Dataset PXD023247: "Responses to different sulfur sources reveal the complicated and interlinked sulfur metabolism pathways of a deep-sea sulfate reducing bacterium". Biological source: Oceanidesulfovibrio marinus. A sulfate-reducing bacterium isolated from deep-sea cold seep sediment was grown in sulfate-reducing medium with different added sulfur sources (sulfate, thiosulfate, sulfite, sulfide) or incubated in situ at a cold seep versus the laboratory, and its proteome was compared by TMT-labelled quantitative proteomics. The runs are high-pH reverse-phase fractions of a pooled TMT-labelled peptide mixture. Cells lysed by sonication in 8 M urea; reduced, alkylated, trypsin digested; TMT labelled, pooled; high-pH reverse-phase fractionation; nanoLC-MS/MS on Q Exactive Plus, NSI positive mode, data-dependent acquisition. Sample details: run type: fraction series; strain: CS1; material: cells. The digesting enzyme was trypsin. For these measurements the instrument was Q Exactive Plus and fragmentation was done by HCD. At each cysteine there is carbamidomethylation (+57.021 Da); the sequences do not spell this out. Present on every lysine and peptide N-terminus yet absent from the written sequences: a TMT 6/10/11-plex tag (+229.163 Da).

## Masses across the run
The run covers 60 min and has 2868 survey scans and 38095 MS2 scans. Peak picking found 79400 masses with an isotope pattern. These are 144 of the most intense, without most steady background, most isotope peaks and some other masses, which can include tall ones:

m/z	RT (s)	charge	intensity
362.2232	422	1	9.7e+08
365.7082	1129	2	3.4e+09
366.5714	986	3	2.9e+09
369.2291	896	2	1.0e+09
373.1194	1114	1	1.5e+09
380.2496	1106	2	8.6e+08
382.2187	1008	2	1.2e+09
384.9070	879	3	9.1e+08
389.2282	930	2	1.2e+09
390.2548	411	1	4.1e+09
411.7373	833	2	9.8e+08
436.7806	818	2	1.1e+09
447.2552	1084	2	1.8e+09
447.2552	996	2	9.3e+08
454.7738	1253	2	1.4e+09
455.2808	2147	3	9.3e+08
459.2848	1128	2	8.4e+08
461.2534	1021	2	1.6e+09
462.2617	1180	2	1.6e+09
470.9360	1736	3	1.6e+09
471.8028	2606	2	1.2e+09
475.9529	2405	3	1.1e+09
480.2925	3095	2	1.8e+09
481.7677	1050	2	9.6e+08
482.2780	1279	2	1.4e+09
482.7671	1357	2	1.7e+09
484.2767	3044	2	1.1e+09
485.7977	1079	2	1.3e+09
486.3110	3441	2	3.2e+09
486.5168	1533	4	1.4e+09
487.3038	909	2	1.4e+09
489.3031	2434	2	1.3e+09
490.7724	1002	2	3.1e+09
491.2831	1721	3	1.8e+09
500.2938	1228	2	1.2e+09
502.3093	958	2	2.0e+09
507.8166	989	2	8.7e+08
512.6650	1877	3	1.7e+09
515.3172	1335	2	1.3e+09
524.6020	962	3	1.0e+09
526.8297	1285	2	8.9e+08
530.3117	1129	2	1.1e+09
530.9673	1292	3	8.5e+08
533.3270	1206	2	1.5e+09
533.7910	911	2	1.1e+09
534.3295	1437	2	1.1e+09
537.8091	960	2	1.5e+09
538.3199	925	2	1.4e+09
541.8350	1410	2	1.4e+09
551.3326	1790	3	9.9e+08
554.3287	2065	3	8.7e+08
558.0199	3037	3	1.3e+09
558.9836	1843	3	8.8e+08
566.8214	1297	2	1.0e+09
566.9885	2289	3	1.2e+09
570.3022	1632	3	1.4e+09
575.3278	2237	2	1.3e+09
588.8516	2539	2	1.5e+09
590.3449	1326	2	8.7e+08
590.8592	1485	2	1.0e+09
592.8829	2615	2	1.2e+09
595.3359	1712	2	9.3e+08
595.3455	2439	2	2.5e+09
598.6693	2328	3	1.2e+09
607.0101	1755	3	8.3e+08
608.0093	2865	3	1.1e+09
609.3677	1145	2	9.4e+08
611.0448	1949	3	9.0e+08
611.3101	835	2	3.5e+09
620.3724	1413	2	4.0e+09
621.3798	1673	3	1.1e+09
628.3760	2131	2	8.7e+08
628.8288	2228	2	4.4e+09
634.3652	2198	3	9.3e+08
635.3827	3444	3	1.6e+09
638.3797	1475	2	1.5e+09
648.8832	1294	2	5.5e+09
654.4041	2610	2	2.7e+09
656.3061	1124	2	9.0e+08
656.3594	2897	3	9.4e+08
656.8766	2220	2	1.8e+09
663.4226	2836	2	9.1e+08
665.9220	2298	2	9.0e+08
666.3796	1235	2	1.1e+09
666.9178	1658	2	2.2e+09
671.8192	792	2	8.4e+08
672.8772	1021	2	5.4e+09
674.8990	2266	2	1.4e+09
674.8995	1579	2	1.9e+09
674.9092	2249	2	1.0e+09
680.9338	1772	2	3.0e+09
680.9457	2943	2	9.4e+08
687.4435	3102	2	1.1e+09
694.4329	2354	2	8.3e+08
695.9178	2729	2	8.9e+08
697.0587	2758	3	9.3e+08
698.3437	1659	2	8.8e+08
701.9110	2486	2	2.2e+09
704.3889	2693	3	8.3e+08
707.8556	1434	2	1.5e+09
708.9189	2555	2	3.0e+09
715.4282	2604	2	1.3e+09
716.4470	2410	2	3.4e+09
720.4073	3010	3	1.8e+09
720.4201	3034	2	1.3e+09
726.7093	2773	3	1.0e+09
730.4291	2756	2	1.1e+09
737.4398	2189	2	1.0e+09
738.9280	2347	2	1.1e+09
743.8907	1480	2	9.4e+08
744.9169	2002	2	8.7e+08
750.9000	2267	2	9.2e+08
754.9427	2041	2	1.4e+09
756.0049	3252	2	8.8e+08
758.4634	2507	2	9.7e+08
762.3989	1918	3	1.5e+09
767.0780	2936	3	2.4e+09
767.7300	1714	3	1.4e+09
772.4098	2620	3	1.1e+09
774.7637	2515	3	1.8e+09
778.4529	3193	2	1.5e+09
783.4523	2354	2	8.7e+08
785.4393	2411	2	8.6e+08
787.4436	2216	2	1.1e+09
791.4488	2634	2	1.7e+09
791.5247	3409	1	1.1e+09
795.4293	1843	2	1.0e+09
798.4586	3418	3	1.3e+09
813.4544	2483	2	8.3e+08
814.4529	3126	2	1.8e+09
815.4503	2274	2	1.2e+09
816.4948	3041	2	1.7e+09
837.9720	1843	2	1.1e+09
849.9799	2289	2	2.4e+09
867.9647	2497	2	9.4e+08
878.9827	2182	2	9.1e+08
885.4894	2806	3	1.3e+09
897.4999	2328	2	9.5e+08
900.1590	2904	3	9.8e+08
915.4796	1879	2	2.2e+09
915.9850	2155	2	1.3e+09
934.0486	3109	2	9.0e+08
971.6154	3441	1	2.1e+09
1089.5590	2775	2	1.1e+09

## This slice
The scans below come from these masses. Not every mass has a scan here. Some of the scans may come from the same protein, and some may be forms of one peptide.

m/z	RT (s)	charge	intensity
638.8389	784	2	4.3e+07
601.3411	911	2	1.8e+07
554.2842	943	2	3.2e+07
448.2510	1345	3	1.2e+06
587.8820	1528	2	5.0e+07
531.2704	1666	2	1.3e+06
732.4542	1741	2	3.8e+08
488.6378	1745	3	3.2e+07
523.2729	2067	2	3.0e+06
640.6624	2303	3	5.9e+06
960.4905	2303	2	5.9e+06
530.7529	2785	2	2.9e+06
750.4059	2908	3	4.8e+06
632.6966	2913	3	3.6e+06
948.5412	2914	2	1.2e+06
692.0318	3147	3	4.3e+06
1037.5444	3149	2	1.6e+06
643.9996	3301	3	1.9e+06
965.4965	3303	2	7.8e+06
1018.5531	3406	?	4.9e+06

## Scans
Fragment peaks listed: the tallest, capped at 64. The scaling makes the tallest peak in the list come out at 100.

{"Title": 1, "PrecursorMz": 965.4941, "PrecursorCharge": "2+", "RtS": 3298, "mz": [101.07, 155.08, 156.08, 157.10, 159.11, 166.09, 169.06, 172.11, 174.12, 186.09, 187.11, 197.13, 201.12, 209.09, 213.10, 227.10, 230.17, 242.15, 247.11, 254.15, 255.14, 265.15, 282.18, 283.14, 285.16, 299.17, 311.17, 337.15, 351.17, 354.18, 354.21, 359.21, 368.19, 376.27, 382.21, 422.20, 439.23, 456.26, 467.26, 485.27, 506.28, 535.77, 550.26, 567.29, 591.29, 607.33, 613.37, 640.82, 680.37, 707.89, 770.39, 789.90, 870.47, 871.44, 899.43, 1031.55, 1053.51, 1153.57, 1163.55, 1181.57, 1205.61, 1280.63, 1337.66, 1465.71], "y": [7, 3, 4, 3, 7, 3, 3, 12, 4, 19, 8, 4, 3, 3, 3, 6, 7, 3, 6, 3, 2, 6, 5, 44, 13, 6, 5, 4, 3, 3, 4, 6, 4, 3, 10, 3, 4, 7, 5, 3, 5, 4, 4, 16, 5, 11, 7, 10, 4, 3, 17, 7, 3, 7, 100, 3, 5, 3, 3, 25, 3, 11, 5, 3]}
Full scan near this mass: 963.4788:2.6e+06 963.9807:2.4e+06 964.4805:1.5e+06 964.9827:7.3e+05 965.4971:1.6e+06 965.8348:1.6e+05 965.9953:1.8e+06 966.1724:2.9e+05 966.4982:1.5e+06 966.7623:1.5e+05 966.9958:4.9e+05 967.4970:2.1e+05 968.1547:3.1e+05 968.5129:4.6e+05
What each peak is: 166.09 y1, 265.15 y2, 1031.55 y10, 359.21 b1, 506.28 b2, 607.33 b3, 770.39 b4, 899.43 b5, 1053.51 b7, 1181.57 b8, 1280.63 b9, 1337.66 b10, 1465.71 b11, 1163.55 b8-H2O, 871.44 a5, 1153.57 a8, 283.14 int. PGQ, 285.16 int. GQV, 299.17 int. GQL, 382.21 int. PGQV, 439.23 int. PGQVG, 567.29 int. PGQVGQ, 101.07 Imm-Q, 230.17 tag ion
Leading candidate: EFTYEPGQVGQLSVF, probability 0.99
From: Hydrogenase (DQK91_21740, A0A6P1ZBM7)

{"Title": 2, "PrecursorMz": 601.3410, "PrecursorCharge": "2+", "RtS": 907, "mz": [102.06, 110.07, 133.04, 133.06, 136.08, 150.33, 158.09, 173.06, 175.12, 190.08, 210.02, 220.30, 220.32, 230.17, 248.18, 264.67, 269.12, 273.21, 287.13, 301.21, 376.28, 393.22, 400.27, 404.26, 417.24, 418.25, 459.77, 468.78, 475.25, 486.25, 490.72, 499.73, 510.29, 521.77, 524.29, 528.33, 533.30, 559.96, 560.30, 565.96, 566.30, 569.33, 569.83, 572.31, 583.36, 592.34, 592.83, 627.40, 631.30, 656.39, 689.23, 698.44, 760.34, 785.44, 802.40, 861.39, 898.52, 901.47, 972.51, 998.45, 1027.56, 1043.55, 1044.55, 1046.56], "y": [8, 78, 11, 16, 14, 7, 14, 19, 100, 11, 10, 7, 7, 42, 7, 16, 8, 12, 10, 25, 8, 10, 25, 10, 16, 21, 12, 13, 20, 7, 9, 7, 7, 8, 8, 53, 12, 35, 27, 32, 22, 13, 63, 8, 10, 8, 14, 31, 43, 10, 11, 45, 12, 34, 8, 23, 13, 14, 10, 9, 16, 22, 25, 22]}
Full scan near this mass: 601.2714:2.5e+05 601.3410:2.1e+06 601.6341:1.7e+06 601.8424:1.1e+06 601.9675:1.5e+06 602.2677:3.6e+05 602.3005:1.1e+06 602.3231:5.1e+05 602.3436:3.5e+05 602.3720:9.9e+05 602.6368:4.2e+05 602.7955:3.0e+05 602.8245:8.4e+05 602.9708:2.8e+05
What each peak is: 175.12 y1, 417.24 y3, 802.40 y6, 901.47 y7, 301.21 b1, 400.27 b2, 528.33 b3, 656.39 b4, 785.44 b5, 898.52 b6, 1027.56 b7, 158.09 y1-NH3, 287.13 y2-NH3, 273.21 a1, 592.34 parent-H2O 2+, 592.83 parent-NH3 2+, 102.06 Imm-E, 230.17 tag ion
Leading candidate: AVQQEIER, probability 0.99
From: Serine hydroxymethyltransferase (glyA, A0ABX6NE86)

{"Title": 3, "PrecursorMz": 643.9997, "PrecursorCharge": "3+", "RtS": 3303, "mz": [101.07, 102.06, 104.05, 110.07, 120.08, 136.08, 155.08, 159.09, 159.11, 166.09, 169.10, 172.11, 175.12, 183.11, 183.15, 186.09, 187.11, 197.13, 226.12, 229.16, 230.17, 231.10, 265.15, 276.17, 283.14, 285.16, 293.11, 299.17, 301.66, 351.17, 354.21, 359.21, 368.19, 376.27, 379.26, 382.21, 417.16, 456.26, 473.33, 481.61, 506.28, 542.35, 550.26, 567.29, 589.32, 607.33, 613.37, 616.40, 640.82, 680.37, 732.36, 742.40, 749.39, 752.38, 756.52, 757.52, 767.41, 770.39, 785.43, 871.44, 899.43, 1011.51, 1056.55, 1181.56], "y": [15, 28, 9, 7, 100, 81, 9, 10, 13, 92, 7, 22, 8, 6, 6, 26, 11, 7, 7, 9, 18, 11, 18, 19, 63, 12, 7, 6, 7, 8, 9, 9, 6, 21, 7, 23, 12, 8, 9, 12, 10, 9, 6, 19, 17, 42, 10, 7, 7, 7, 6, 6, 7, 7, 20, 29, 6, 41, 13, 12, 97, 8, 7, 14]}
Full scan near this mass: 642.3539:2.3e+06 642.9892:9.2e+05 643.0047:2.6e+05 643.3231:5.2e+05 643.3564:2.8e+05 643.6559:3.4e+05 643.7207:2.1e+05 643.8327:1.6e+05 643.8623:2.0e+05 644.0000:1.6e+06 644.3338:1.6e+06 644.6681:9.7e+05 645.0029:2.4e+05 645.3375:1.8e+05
Same neutral mass as scan 1, in a different charge state and at about the same time. Shared peaks include scan 1's b1, b2, b3, b4, b5, b8, y1 and y2.
What each peak is: 166.09 y1, 265.15 y2, 359.21 b1, 506.28 b2, 607.33 b3, 770.39 b4, 899.43 b5, 1181.56 b8, 589.32 b3-H2O, 752.38 b4-H2O, 742.40 a4, 871.44 a5, 155.08 int. PG, 159.11 int. SV-CO, 169.10 int. SV-H2O, 186.09 int. GQ, 187.11 int. SV, 283.14 int. PGQ, 285.16 int. GQV, 293.11 int. YE, 299.17 int. GQL, 382.21 int. PGQV, 567.29 int. PGQVGQ, 101.07 Imm-Q, 102.06 Imm-E, 120.08 Imm-F, 136.08 Imm-Y, 230.17 tag ion
Leading candidate: EFTYEPGQVGQLSVF, probability 0.99
From: Hydrogenase (DQK91_21740, A0A6P1ZBM7)

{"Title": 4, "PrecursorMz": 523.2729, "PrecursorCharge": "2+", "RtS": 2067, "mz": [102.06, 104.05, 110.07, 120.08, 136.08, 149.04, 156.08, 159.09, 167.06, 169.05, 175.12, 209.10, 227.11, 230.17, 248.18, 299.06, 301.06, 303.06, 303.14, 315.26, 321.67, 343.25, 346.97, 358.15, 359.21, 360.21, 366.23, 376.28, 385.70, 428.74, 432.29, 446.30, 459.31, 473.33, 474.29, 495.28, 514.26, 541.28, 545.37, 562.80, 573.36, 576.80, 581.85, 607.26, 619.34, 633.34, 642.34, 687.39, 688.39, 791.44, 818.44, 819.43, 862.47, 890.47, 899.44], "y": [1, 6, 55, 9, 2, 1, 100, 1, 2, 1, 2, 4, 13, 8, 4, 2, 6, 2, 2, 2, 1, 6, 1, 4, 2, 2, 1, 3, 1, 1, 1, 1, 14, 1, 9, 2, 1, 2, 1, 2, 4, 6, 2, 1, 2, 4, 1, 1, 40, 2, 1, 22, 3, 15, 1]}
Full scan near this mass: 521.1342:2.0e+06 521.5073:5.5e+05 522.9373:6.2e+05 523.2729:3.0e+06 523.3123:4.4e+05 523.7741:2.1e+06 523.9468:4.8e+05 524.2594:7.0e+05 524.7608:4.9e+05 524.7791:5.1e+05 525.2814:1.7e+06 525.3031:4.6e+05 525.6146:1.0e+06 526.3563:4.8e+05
What each peak is: 156.08 y1, 227.11 y2, 358.15 y3, 343.25 b1, 474.29 b2, 573.36 b3, 688.39 b4, 819.43 b5, 890.47 b6, 209.10 y2-H2O, 315.26 a1, 446.30 a2, 545.37 a3, 791.44 a5, 862.47 a6, 514.26 parent-H2O 2+, 104.05 Imm-M, 110.07 Imm-H, 230.17 tag ion
Leading candidate: LMVDMAH, probability 0.98
From: Serine hydroxymethyltransferase (glyA, A0ABX6NE86)

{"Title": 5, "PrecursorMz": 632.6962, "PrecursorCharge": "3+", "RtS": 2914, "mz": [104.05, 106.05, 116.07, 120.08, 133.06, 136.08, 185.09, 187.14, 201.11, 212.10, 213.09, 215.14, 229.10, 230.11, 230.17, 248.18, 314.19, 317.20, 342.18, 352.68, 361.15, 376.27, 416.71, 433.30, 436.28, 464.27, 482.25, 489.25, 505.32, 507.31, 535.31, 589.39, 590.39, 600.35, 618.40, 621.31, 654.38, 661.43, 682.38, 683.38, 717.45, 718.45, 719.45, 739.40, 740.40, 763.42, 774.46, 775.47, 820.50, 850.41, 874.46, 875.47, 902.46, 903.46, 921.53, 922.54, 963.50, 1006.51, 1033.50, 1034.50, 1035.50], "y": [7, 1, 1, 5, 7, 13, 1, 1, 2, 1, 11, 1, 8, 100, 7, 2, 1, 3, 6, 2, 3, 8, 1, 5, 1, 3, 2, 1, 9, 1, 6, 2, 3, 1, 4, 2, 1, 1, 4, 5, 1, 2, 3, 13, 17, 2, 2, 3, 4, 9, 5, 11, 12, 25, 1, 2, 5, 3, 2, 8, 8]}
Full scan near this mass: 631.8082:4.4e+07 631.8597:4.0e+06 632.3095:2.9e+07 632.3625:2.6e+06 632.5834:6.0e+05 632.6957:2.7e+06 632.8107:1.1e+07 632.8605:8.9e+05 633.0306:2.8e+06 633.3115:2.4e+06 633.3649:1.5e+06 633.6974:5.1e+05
What each peak is: 376.27 y1, 505.32 y2, 618.40 y3, 719.45 y4, 820.50 y5, 464.27 y10 3+, 621.31 b3, 850.41 b5, 963.50 b6, 120.08 Imm-F, 230.17 tag ion
Leading candidate: FEDTQIITTLEK, probability 0.90
From: Hydrogenase (DQK91_21740, A0A6P1ZBM7)

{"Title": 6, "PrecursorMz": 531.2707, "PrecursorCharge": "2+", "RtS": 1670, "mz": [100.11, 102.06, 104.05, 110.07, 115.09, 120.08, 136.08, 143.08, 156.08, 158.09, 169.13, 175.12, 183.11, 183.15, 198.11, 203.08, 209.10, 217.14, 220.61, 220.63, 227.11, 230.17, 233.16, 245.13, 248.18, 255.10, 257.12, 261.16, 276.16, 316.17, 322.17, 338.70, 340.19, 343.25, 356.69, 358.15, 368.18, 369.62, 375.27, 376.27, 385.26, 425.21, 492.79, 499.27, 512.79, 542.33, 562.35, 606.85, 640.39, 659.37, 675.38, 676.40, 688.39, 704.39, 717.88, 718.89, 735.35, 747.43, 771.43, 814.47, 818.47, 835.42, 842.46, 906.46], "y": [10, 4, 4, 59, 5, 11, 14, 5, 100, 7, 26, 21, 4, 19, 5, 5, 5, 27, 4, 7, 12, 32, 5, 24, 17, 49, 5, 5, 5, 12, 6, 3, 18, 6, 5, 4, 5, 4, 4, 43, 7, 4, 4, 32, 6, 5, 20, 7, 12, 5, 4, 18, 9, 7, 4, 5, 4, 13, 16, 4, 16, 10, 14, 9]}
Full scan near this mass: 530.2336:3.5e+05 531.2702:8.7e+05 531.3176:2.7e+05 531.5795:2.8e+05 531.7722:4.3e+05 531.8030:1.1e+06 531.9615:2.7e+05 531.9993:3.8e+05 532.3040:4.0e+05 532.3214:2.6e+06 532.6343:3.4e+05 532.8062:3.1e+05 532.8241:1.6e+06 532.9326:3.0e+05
Against scan 4, this peptide measures about 16.00 Da heavier. The peaks in common include that scan's b1, y1, y2 and y3. Moved by the same mass: that scan's b4 to 704.39, b5 to 835.42, b6 to 906.46.
What each peak is: 156.08 y1, 227.11 y2, 358.15 y3, 343.25 b1, 704.39 b4, 835.42 b5, 906.46 b6, 209.10 y2-H2O, 640.39 b4-CH4SO, 771.43 b5-CH4SO, 842.46 b6-CH4SO, 499.27 parent-CH4SO 2+, 104.05 Imm-M, 110.07 Imm-H, 230.17 tag ion
Leading candidate: LM(ox)VDMAH, probability 0.95
From: Serine hydroxymethyltransferase (glyA, A0ABX6NE86)

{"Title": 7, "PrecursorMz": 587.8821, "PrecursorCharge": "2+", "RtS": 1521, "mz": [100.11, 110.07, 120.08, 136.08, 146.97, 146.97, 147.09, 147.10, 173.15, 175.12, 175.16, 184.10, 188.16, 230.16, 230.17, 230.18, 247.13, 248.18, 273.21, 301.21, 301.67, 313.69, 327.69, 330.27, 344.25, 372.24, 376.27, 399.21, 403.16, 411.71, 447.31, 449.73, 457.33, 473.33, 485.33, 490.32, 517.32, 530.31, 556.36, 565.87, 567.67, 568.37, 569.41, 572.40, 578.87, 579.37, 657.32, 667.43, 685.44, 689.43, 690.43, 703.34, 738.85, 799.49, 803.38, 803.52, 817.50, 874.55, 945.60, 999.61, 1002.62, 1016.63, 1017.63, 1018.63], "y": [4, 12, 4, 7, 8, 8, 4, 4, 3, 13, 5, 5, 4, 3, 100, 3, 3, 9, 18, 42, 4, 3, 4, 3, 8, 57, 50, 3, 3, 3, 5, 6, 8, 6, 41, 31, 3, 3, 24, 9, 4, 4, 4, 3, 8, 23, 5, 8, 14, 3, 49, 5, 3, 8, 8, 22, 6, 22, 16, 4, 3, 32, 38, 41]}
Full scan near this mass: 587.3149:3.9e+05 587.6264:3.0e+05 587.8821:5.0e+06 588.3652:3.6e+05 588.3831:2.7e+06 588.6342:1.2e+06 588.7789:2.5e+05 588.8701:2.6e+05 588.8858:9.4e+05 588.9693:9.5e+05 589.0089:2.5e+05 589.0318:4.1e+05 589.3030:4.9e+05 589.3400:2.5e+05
What each peak is: 376.27 y1, 490.32 y2, 690.43 y4, 803.52 y5, 874.55 y6, 301.21 b1, 372.24 b2, 485.33 b3, 685.44 b5, 799.49 b6, 568.37 b4-H2O, 667.43 b5-H2O, 273.21 a1, 344.25 a2, 457.33 a3, 578.87 parent-H2O 2+, 579.37 parent-NH3 2+, 230.17 tag ion
Leading candidate: AAITVNK, probability 0.98
From: Serine hydroxymethyltransferase (glyA, A0ABX6NE86)

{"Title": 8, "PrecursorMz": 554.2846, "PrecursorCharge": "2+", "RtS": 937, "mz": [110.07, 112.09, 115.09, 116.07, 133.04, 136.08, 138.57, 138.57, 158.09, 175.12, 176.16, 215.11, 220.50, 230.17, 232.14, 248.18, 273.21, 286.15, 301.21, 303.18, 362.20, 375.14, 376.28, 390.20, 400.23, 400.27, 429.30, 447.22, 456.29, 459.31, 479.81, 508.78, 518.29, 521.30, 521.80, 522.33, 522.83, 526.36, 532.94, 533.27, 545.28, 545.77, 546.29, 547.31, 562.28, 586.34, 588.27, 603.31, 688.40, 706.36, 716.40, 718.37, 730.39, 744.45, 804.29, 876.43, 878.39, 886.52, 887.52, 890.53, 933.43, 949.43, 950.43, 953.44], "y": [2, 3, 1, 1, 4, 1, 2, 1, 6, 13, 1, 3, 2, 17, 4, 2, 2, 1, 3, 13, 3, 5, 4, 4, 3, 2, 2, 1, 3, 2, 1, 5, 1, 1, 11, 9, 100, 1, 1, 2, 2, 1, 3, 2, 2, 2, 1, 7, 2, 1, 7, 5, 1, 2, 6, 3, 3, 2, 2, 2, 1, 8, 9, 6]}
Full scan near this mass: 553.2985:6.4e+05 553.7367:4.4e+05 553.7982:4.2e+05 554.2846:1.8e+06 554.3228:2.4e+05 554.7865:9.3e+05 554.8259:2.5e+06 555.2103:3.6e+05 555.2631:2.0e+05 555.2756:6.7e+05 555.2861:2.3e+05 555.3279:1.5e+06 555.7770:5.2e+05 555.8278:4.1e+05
What each peak is: 175.12 y1, 232.14 y2, 562.28 y5, 718.37 y7, 390.20 b1, 447.22 b2, 546.29 b3, 603.31 b4, 716.40 b5, 876.43 b6, 158.09 y1-NH3, 215.11 y2-NH3, 375.14 y3-NH3, 362.20 a1, 518.29 a3, 688.40 a5, 545.28 parent-H2O 2+, 545.77 parent-NH3 2+, 112.09 Imm-R-NH3, 133.04 Imm-C(cam), 230.17 tag ion
Leading candidate: CGVGICGR, probability 0.99
From: Hydrogenase (DQK91_21740, A0A6P1ZBM7)

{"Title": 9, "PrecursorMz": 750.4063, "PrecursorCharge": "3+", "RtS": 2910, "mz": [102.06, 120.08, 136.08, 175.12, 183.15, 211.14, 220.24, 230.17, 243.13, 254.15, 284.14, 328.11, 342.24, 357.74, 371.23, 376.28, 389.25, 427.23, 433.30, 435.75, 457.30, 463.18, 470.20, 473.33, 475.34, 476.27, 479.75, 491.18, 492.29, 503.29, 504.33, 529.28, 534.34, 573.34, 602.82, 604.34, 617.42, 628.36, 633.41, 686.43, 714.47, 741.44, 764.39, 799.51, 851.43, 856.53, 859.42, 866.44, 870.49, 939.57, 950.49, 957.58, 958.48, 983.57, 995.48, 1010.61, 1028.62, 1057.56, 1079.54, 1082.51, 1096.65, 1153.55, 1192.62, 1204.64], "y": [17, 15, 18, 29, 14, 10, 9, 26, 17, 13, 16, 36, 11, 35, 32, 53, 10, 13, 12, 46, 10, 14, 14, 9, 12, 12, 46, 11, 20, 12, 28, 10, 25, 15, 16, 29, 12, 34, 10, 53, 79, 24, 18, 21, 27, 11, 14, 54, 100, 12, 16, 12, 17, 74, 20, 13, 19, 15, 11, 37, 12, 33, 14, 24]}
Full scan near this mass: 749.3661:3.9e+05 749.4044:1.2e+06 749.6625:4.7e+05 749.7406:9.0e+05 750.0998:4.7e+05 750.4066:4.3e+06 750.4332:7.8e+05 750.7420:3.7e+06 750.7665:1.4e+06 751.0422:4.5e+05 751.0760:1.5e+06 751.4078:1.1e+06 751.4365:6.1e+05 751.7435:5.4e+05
What each peak is: 175.12 y1, 503.29 y5, 604.34 y6, 866.44 y8, 995.48 y9, 1082.51 y10, 1153.55 y11, 457.30 b2, 628.36 b4, 741.44 b5, 870.49 b6, 983.57 b7, 1096.65 b8, 102.06 Imm-E, 120.08 Imm-F, 230.17 tag ion
Leading candidate: QVGNLELIASEN(deam)FTSAAVR, probability 0.95
From: Serine hydroxymethyltransferase (glyA, A0ABX6NE86)

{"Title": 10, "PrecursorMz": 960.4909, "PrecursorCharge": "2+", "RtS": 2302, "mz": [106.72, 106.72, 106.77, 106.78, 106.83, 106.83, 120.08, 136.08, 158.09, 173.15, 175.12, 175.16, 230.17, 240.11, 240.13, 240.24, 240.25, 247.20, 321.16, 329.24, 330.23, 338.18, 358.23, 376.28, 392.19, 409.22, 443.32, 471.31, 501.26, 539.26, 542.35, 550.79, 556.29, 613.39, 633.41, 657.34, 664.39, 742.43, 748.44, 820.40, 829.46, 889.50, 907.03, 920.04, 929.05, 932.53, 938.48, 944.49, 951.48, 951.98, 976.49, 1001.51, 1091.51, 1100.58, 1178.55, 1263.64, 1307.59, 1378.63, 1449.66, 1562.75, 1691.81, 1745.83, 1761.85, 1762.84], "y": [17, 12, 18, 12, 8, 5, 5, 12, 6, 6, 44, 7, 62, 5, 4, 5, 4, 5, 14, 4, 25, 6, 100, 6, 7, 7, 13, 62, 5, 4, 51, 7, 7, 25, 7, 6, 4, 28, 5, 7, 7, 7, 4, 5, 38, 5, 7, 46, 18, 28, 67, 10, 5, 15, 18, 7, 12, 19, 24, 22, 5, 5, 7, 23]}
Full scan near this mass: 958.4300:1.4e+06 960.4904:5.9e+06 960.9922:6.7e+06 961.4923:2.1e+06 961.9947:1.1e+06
What each peak is: 175.12 y1, 338.18 y2, 409.22 y3, 556.29 y4, 657.34 y5, 820.40 y6, 976.49 y8, 1091.51 y9, 1178.55 y10, 1307.59 y11, 1378.63 y12, 1449.66 y13, 1562.75 y14, 358.23 b1, 471.31 b2, 542.35 b3, 613.39 b4, 742.43 b5, 829.46 b6, 944.49 b7, 1001.51 b8, 1100.58 b9, 1263.64 b10, 158.09 y1-NH3, 321.16 y2-NH3, 392.19 y3-NH3, 539.26 y4-NH3, 330.23 a1, 443.32 a2, 951.48 parent-H2O 2+, 951.98 parent-NH3 2+, 120.08 Imm-F, 136.08 Imm-Y, 230.17 tag ion
Leading candidate: QLAAESDGVYTFAYR, probability 0.99
From: SDR family NAD(P)-dependent oxidoreductase (E8L03_09485, A0ABX6NEX9)

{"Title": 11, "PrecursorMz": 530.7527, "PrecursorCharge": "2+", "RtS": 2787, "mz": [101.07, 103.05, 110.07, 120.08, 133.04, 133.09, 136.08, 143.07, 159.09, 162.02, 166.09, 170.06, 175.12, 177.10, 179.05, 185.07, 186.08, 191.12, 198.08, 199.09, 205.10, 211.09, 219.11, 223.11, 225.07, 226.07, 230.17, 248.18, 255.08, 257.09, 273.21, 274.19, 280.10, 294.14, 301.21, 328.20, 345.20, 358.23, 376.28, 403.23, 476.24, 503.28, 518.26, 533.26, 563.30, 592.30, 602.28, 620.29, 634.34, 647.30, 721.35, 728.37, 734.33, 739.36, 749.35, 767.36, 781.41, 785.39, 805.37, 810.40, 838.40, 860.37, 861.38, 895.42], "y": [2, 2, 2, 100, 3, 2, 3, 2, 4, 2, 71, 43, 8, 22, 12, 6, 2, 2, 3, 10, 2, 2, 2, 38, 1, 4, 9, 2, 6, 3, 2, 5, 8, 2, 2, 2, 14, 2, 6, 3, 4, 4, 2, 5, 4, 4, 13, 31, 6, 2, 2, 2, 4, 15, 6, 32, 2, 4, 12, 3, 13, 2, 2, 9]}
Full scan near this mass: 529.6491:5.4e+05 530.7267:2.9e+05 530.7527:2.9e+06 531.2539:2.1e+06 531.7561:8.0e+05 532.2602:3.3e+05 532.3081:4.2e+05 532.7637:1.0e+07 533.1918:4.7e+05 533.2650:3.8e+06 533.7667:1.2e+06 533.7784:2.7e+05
What each peak is: 166.09 y1, 223.11 y2, 294.14 y3, 345.20 b1, 476.24 b2, 533.26 b3, 620.29 b4, 767.36 b5, 838.40 b6, 895.42 b7, 205.10 y2-H2O, 602.28 b4-H2O, 749.35 b5-H2O, 592.30 a4, 739.36 a5, 810.40 a6, 191.12 int. FA-CO, 219.11 int. FA, 120.08 Imm-F, 230.17 tag ion
Leading candidate: DMGSFAGF, probability 0.99
From: SDR family NAD(P)-dependent oxidoreductase (E8L03_09485, A0ABX6NEX9)

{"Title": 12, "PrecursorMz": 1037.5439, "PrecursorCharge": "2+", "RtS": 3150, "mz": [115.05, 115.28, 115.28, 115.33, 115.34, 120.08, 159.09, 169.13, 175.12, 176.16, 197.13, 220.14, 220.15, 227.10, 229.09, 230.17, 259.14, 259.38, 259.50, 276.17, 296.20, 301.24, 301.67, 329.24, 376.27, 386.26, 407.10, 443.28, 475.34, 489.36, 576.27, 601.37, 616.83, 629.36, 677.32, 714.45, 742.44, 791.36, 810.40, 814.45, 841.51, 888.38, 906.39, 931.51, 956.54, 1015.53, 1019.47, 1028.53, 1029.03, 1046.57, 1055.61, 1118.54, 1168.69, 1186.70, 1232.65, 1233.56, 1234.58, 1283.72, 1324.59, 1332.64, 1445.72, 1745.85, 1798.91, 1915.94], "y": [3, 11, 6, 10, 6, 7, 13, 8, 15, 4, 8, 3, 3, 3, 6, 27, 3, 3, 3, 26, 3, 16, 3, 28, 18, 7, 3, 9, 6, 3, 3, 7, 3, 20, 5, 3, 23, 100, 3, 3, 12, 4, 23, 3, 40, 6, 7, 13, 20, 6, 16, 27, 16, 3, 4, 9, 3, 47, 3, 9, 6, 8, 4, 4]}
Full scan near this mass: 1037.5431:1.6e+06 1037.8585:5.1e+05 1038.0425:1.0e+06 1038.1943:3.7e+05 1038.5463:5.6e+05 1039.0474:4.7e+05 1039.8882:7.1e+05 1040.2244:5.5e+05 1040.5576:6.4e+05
What each peak is: 175.12 y1, 276.17 y2, 576.27 y5, 677.32 y6, 791.36 y7, 906.39 y8, 1019.47 y9, 1118.54 y10, 1332.64 y12, 1445.72 y13, 1745.85 y16, 329.24 b1, 386.26 b2, 443.28 b3, 629.36 b4, 742.44 b5, 841.51 b6, 956.54 b7, 1055.61 b8, 1168.69 b9, 1283.72 b10, 1798.91 b15, 259.14 y2-NH3, 888.38 y8-H2O, 301.24 a1, 601.37 a4, 714.45 a5, 1028.53 parent-H2O 2+, 1029.03 parent-NH3 2+, 115.05 int. GG, 159.09 Imm-W, 230.17 tag ion
Leading candidate: VGGWIVDVLN(deam)NTGNETR, probability 0.98
From: Serine hydroxymethyltransferase (glyA, A0ABX6NE86)

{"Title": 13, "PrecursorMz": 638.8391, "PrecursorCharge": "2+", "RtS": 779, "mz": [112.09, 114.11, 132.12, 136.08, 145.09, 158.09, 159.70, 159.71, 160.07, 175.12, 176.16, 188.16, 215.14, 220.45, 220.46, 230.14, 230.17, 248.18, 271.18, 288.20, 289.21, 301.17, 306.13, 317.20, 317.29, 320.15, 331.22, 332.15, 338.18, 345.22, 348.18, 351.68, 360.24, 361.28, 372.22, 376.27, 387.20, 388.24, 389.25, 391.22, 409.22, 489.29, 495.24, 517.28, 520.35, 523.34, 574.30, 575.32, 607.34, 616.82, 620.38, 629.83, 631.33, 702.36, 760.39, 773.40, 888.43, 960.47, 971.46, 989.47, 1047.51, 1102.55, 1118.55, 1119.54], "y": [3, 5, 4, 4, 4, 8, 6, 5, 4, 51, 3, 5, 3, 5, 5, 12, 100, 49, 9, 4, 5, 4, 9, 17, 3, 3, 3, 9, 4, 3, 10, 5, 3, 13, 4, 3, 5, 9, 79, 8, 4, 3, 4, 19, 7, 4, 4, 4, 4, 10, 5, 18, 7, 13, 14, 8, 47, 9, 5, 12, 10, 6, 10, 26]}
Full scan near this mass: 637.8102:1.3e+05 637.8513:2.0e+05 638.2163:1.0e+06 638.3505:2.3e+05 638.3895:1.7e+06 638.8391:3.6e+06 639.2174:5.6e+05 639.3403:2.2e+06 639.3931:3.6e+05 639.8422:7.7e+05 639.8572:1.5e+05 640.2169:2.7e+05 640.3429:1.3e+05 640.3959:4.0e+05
What each peak is: 175.12 y1, 288.20 y2, 389.25 y3, 760.39 y8, 960.47 y10, 317.20 b1, 388.24 b2, 517.28 b3, 574.30 b4, 631.33 b5, 702.36 b6, 773.40 b7, 888.43 b8, 989.47 b9, 1102.55 b10, 158.09 y1-NH3, 271.18 y2-NH3, 372.22 y3-NH3, 971.46 b9-H2O, 289.21 a1, 360.24 a2, 489.29 a3, 629.83 parent-H2O 2+, 215.14 int. TL, 112.09 Imm-R-NH3, 230.17 tag ion
Leading candidate: SAEGGAADTLR, probability 0.99
From: SDR family NAD(P)-dependent oxidoreductase (E8L03_09485, A0ABX6NEX9)

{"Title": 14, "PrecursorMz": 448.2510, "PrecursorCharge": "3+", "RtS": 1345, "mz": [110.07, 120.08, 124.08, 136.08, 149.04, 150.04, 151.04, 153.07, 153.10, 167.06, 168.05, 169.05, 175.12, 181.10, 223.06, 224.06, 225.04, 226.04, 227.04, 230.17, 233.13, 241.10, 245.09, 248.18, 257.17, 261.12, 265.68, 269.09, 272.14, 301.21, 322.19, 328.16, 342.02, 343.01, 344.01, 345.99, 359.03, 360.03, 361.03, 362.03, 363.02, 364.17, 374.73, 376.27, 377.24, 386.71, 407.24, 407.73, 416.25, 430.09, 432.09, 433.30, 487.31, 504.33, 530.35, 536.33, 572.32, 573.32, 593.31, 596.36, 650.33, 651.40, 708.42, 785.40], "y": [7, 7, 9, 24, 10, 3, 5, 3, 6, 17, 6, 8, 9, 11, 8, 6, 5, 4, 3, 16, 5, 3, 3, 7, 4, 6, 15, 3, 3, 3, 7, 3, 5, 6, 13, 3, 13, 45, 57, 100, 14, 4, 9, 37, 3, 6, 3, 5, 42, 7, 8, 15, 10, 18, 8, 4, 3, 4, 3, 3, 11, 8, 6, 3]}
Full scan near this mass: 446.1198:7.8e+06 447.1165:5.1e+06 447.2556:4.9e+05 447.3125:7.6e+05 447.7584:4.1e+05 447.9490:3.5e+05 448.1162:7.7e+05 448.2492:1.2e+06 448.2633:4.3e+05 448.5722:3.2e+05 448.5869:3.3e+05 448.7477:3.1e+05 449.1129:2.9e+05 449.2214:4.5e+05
What each peak is: 376.27 y1, 433.30 y2, 530.35 y3, 265.68 y3 2+, 593.31 b3, 650.33 b4, 136.08 Imm-Y, 230.17 tag ion
Leading candidate: YAEGYPGK, probability 0.98
From: Serine hydroxymethyltransferase (glyA, A0ABX6NE86)

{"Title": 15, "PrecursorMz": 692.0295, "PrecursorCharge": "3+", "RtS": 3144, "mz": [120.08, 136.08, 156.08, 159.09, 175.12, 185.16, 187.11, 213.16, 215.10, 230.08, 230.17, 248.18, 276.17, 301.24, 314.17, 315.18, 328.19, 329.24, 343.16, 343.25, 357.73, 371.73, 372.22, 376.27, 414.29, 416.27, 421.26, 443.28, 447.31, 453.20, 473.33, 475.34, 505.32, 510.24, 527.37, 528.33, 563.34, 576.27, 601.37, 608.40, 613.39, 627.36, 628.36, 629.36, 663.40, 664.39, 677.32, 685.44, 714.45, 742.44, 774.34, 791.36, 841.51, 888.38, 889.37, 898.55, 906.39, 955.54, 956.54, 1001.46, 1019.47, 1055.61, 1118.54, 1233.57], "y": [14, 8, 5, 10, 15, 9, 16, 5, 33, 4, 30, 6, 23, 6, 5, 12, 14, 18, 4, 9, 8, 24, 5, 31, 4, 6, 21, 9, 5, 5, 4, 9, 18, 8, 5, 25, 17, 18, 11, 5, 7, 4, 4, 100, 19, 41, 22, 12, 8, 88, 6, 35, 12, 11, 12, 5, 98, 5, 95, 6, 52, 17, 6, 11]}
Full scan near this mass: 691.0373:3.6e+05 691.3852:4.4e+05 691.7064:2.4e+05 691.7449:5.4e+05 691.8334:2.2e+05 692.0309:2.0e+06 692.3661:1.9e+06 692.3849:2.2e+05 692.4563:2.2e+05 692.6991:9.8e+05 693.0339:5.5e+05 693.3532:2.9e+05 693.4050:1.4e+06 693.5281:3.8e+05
Same neutral mass as scan 12, in a different charge state and at about the same time. The peaks in common include that scan's y1, y2, y5, y6, y7, y8, y9 and y10.
What each peak is: 175.12 y1, 276.17 y2, 576.27 y5, 677.32 y6, 791.36 y7, 906.39 y8, 1019.47 y9, 510.24 y9 2+, 1118.54 y10, 1233.57 y11, 329.24 b1, 443.28 b3, 629.36 b4, 742.44 b5, 841.51 b6, 956.54 b7, 1055.61 b8, 774.34 y7-NH3, 888.38 y8-H2O, 889.37 y8-NH3, 1001.46 y9-H2O, 301.24 a1, 601.37 a4, 714.45 a5, 185.16 int. IV-CO, 187.11 int. VD-CO, 213.16 int. IV, 215.10 int. VD, 230.08 int. N(deam)N, 314.17 int. VDV, 328.19 int. IVD, 343.16 int. LN(deam)N, 159.09 Imm-W, 230.17 tag ion
Leading candidate: VGGWIVDVLN(deam)NTGNETR, probability 0.98
From: Serine hydroxymethyltransferase (glyA, A0ABX6NE86)

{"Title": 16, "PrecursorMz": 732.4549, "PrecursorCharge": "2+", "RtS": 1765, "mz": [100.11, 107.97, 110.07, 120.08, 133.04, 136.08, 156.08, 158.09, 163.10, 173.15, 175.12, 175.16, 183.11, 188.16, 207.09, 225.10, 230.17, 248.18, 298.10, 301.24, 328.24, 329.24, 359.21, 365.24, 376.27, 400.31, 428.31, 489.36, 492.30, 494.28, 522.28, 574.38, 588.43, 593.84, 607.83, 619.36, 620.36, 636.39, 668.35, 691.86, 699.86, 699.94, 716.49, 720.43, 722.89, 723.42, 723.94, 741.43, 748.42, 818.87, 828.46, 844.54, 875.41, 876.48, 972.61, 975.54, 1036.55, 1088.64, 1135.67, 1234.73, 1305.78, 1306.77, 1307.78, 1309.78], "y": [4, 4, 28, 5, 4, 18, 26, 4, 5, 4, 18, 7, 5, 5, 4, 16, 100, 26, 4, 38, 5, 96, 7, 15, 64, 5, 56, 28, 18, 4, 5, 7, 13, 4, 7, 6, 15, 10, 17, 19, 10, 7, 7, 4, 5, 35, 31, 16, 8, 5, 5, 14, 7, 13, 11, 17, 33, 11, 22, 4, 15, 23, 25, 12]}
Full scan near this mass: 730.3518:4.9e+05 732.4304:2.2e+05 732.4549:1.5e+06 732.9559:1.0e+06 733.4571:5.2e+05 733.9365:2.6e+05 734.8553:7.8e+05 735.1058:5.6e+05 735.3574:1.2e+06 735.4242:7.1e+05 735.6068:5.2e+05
What each peak is: 376.27 y1, 489.36 y2, 588.43 y3, 716.49 y4, 844.54 y5, 972.61 y6, 1135.67 y7, 329.24 b1, 492.30 b2, 620.36 b3, 748.42 b4, 876.48 b5, 975.54 b6, 1088.64 b7, 301.24 a1, 720.43 a4, 723.94 parent-NH3 2+, 136.08 Imm-Y, 230.17 tag ion
Leading candidate: VYQQQVLK, probability 0.99
From: Serine hydroxymethyltransferase (glyA, A0ABX6NE86)

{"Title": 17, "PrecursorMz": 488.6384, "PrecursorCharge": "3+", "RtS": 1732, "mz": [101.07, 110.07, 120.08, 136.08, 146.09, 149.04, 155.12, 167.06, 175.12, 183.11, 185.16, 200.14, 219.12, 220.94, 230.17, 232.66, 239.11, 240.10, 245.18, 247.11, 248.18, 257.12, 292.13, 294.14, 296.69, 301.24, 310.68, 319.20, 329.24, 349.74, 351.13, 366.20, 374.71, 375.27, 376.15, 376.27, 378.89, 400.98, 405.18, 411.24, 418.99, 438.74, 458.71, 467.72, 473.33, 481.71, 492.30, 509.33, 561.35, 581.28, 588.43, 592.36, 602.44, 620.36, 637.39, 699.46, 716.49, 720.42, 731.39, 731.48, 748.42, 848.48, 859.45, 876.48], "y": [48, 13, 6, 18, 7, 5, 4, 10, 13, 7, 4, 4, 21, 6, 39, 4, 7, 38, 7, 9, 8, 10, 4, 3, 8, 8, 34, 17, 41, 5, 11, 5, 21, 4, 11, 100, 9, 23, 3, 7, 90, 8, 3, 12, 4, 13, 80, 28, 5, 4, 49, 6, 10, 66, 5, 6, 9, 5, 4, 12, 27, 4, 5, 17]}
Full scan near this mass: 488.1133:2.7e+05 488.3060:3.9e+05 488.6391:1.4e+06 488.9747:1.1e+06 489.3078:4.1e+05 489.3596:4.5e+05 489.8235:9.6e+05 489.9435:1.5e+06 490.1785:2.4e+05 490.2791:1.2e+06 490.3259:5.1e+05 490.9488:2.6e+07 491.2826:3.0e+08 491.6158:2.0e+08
Same neutral mass as scan 16, at another charge. The peaks in common include that scan's b1, b2, b3, b4, b5, y1, y3 and y4.
What each peak is: 376.27 y1, 245.18 y2 2+, 588.43 y3, 716.49 y4, 329.24 b1, 492.30 b2, 620.36 b3, 748.42 b4, 876.48 b5, 699.46 y4-NH3, 731.39 b4-NH3, 859.45 b5-NH3, 301.24 a1, 592.36 a3, 720.42 a4, 848.48 a5, 257.12 int. QQ, 292.13 int. YQ, 101.07 Imm-Q, 136.08 Imm-Y, 230.17 tag ion
Leading candidate: VYQQQVLK, probability 0.99
From: Serine hydroxymethyltransferase (glyA, A0ABX6NE86)

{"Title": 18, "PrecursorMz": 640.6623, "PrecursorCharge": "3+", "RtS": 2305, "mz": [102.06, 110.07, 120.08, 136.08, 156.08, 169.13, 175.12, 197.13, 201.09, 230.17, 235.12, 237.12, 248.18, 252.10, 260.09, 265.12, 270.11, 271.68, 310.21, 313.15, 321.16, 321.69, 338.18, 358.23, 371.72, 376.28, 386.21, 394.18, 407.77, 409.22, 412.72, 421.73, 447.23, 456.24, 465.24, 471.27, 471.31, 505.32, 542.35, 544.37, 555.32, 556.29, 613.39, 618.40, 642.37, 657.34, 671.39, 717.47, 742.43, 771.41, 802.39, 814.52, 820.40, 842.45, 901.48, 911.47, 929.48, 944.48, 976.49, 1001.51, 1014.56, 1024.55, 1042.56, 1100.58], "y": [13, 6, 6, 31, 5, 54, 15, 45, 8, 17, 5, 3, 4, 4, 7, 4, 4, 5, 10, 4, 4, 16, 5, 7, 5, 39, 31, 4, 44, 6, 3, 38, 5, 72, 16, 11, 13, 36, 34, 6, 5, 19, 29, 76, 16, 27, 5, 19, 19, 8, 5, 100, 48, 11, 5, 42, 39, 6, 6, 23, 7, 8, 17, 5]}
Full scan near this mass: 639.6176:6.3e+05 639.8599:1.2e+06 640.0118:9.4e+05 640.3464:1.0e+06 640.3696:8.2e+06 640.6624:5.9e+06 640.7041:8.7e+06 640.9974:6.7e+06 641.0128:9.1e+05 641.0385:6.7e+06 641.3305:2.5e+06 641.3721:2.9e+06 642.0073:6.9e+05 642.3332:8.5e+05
The same neutral mass as scan 10, at another charge and at about the same time. Shared peaks include that scan's b9, y1, y2, y3, y4, y5, y6 and y8.
What each peak is: 175.12 y1, 338.18 y2, 409.22 y3, 556.29 y4, 657.34 y5, 820.40 y6, 976.49 y8, 358.23 b1, 471.31 b2, 542.35 b3, 613.39 b4, 742.43 b5, 944.48 b7, 1001.51 b8, 1100.58 b9, 321.16 y2-NH3, 802.39 y6-H2O, 260.09 int. SDG, 102.06 Imm-E, 120.08 Imm-F, 136.08 Imm-Y, 230.17 tag ion
Leading candidate: QLAAESDGVYTFAYR, probability 0.99
From: SDR family NAD(P)-dependent oxidoreductase (E8L03_09485, A0ABX6NEX9)

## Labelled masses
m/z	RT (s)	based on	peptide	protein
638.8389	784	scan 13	SAEGGAADTLR	SDR family NAD(P)-dependent oxidoreductase (A0ABX6NEX9)
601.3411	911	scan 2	AVQQEIER	glyA
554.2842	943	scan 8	CGVGICGR	Hydrogenase (A0A6P1ZBM7)
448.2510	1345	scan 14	YAEGYPGK	glyA
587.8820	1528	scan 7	AAITVNK	glyA
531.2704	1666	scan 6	LM(ox)VDMAH	glyA
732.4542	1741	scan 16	VYQQQVLK	glyA
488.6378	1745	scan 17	VYQQQVLK	glyA
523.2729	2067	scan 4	LMVDMAH	glyA
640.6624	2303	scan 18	QLAAESDGVYTFAYR	SDR family NAD(P)-dependent oxidoreductase (A0ABX6NEX9)
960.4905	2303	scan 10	QLAAESDGVYTFAYR	SDR family NAD(P)-dependent oxidoreductase (A0ABX6NEX9)
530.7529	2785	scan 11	DMGSFAGF	SDR family NAD(P)-dependent oxidoreductase (A0ABX6NEX9)
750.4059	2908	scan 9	QVGNLELIASEN(deam)FTSAAVR	glyA
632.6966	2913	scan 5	FEDTQIITTLEK	Hydrogenase (A0A6P1ZBM7)
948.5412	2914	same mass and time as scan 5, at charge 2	FEDTQIITTLEK	Hydrogenase (A0A6P1ZBM7)
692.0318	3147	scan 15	VGGWIVDVLN(deam)NTGNETR	glyA
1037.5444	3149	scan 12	VGGWIVDVLN(deam)NTGNETR	glyA
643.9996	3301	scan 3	EFTYEPGQVGQLSVF	Hydrogenase (A0A6P1ZBM7)
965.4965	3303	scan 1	EFTYEPGQVGQLSVF	Hydrogenase (A0A6P1ZBM7)
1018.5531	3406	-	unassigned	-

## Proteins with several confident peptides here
- Scans 1, 3, 5 and 8: 3 peptides of Hydrogenase (DQK91_21740, A0A6P1ZBM7). These scans cover residues 42-56, 231-242 and 246-253 of its 280 residues.
- Scans 2, 4, 6, 7, 9, 12, 14, 15, 16 and 17: 7 peptides of Serine hydroxymethyltransferase (glyA, A0ABX6NE86). These scans cover residues 14-40, 51-58, 194-200, 280-287, 334-340 and 376-392 of its 412 residues.
- Scans 10, 11, 13 and 18: 3 peptides of SDR family NAD(P)-dependent oxidoreductase (E8L03_09485, A0ABX6NEX9). These scans cover residues 77-84, 171-185 and 199-209 of its 252 residues.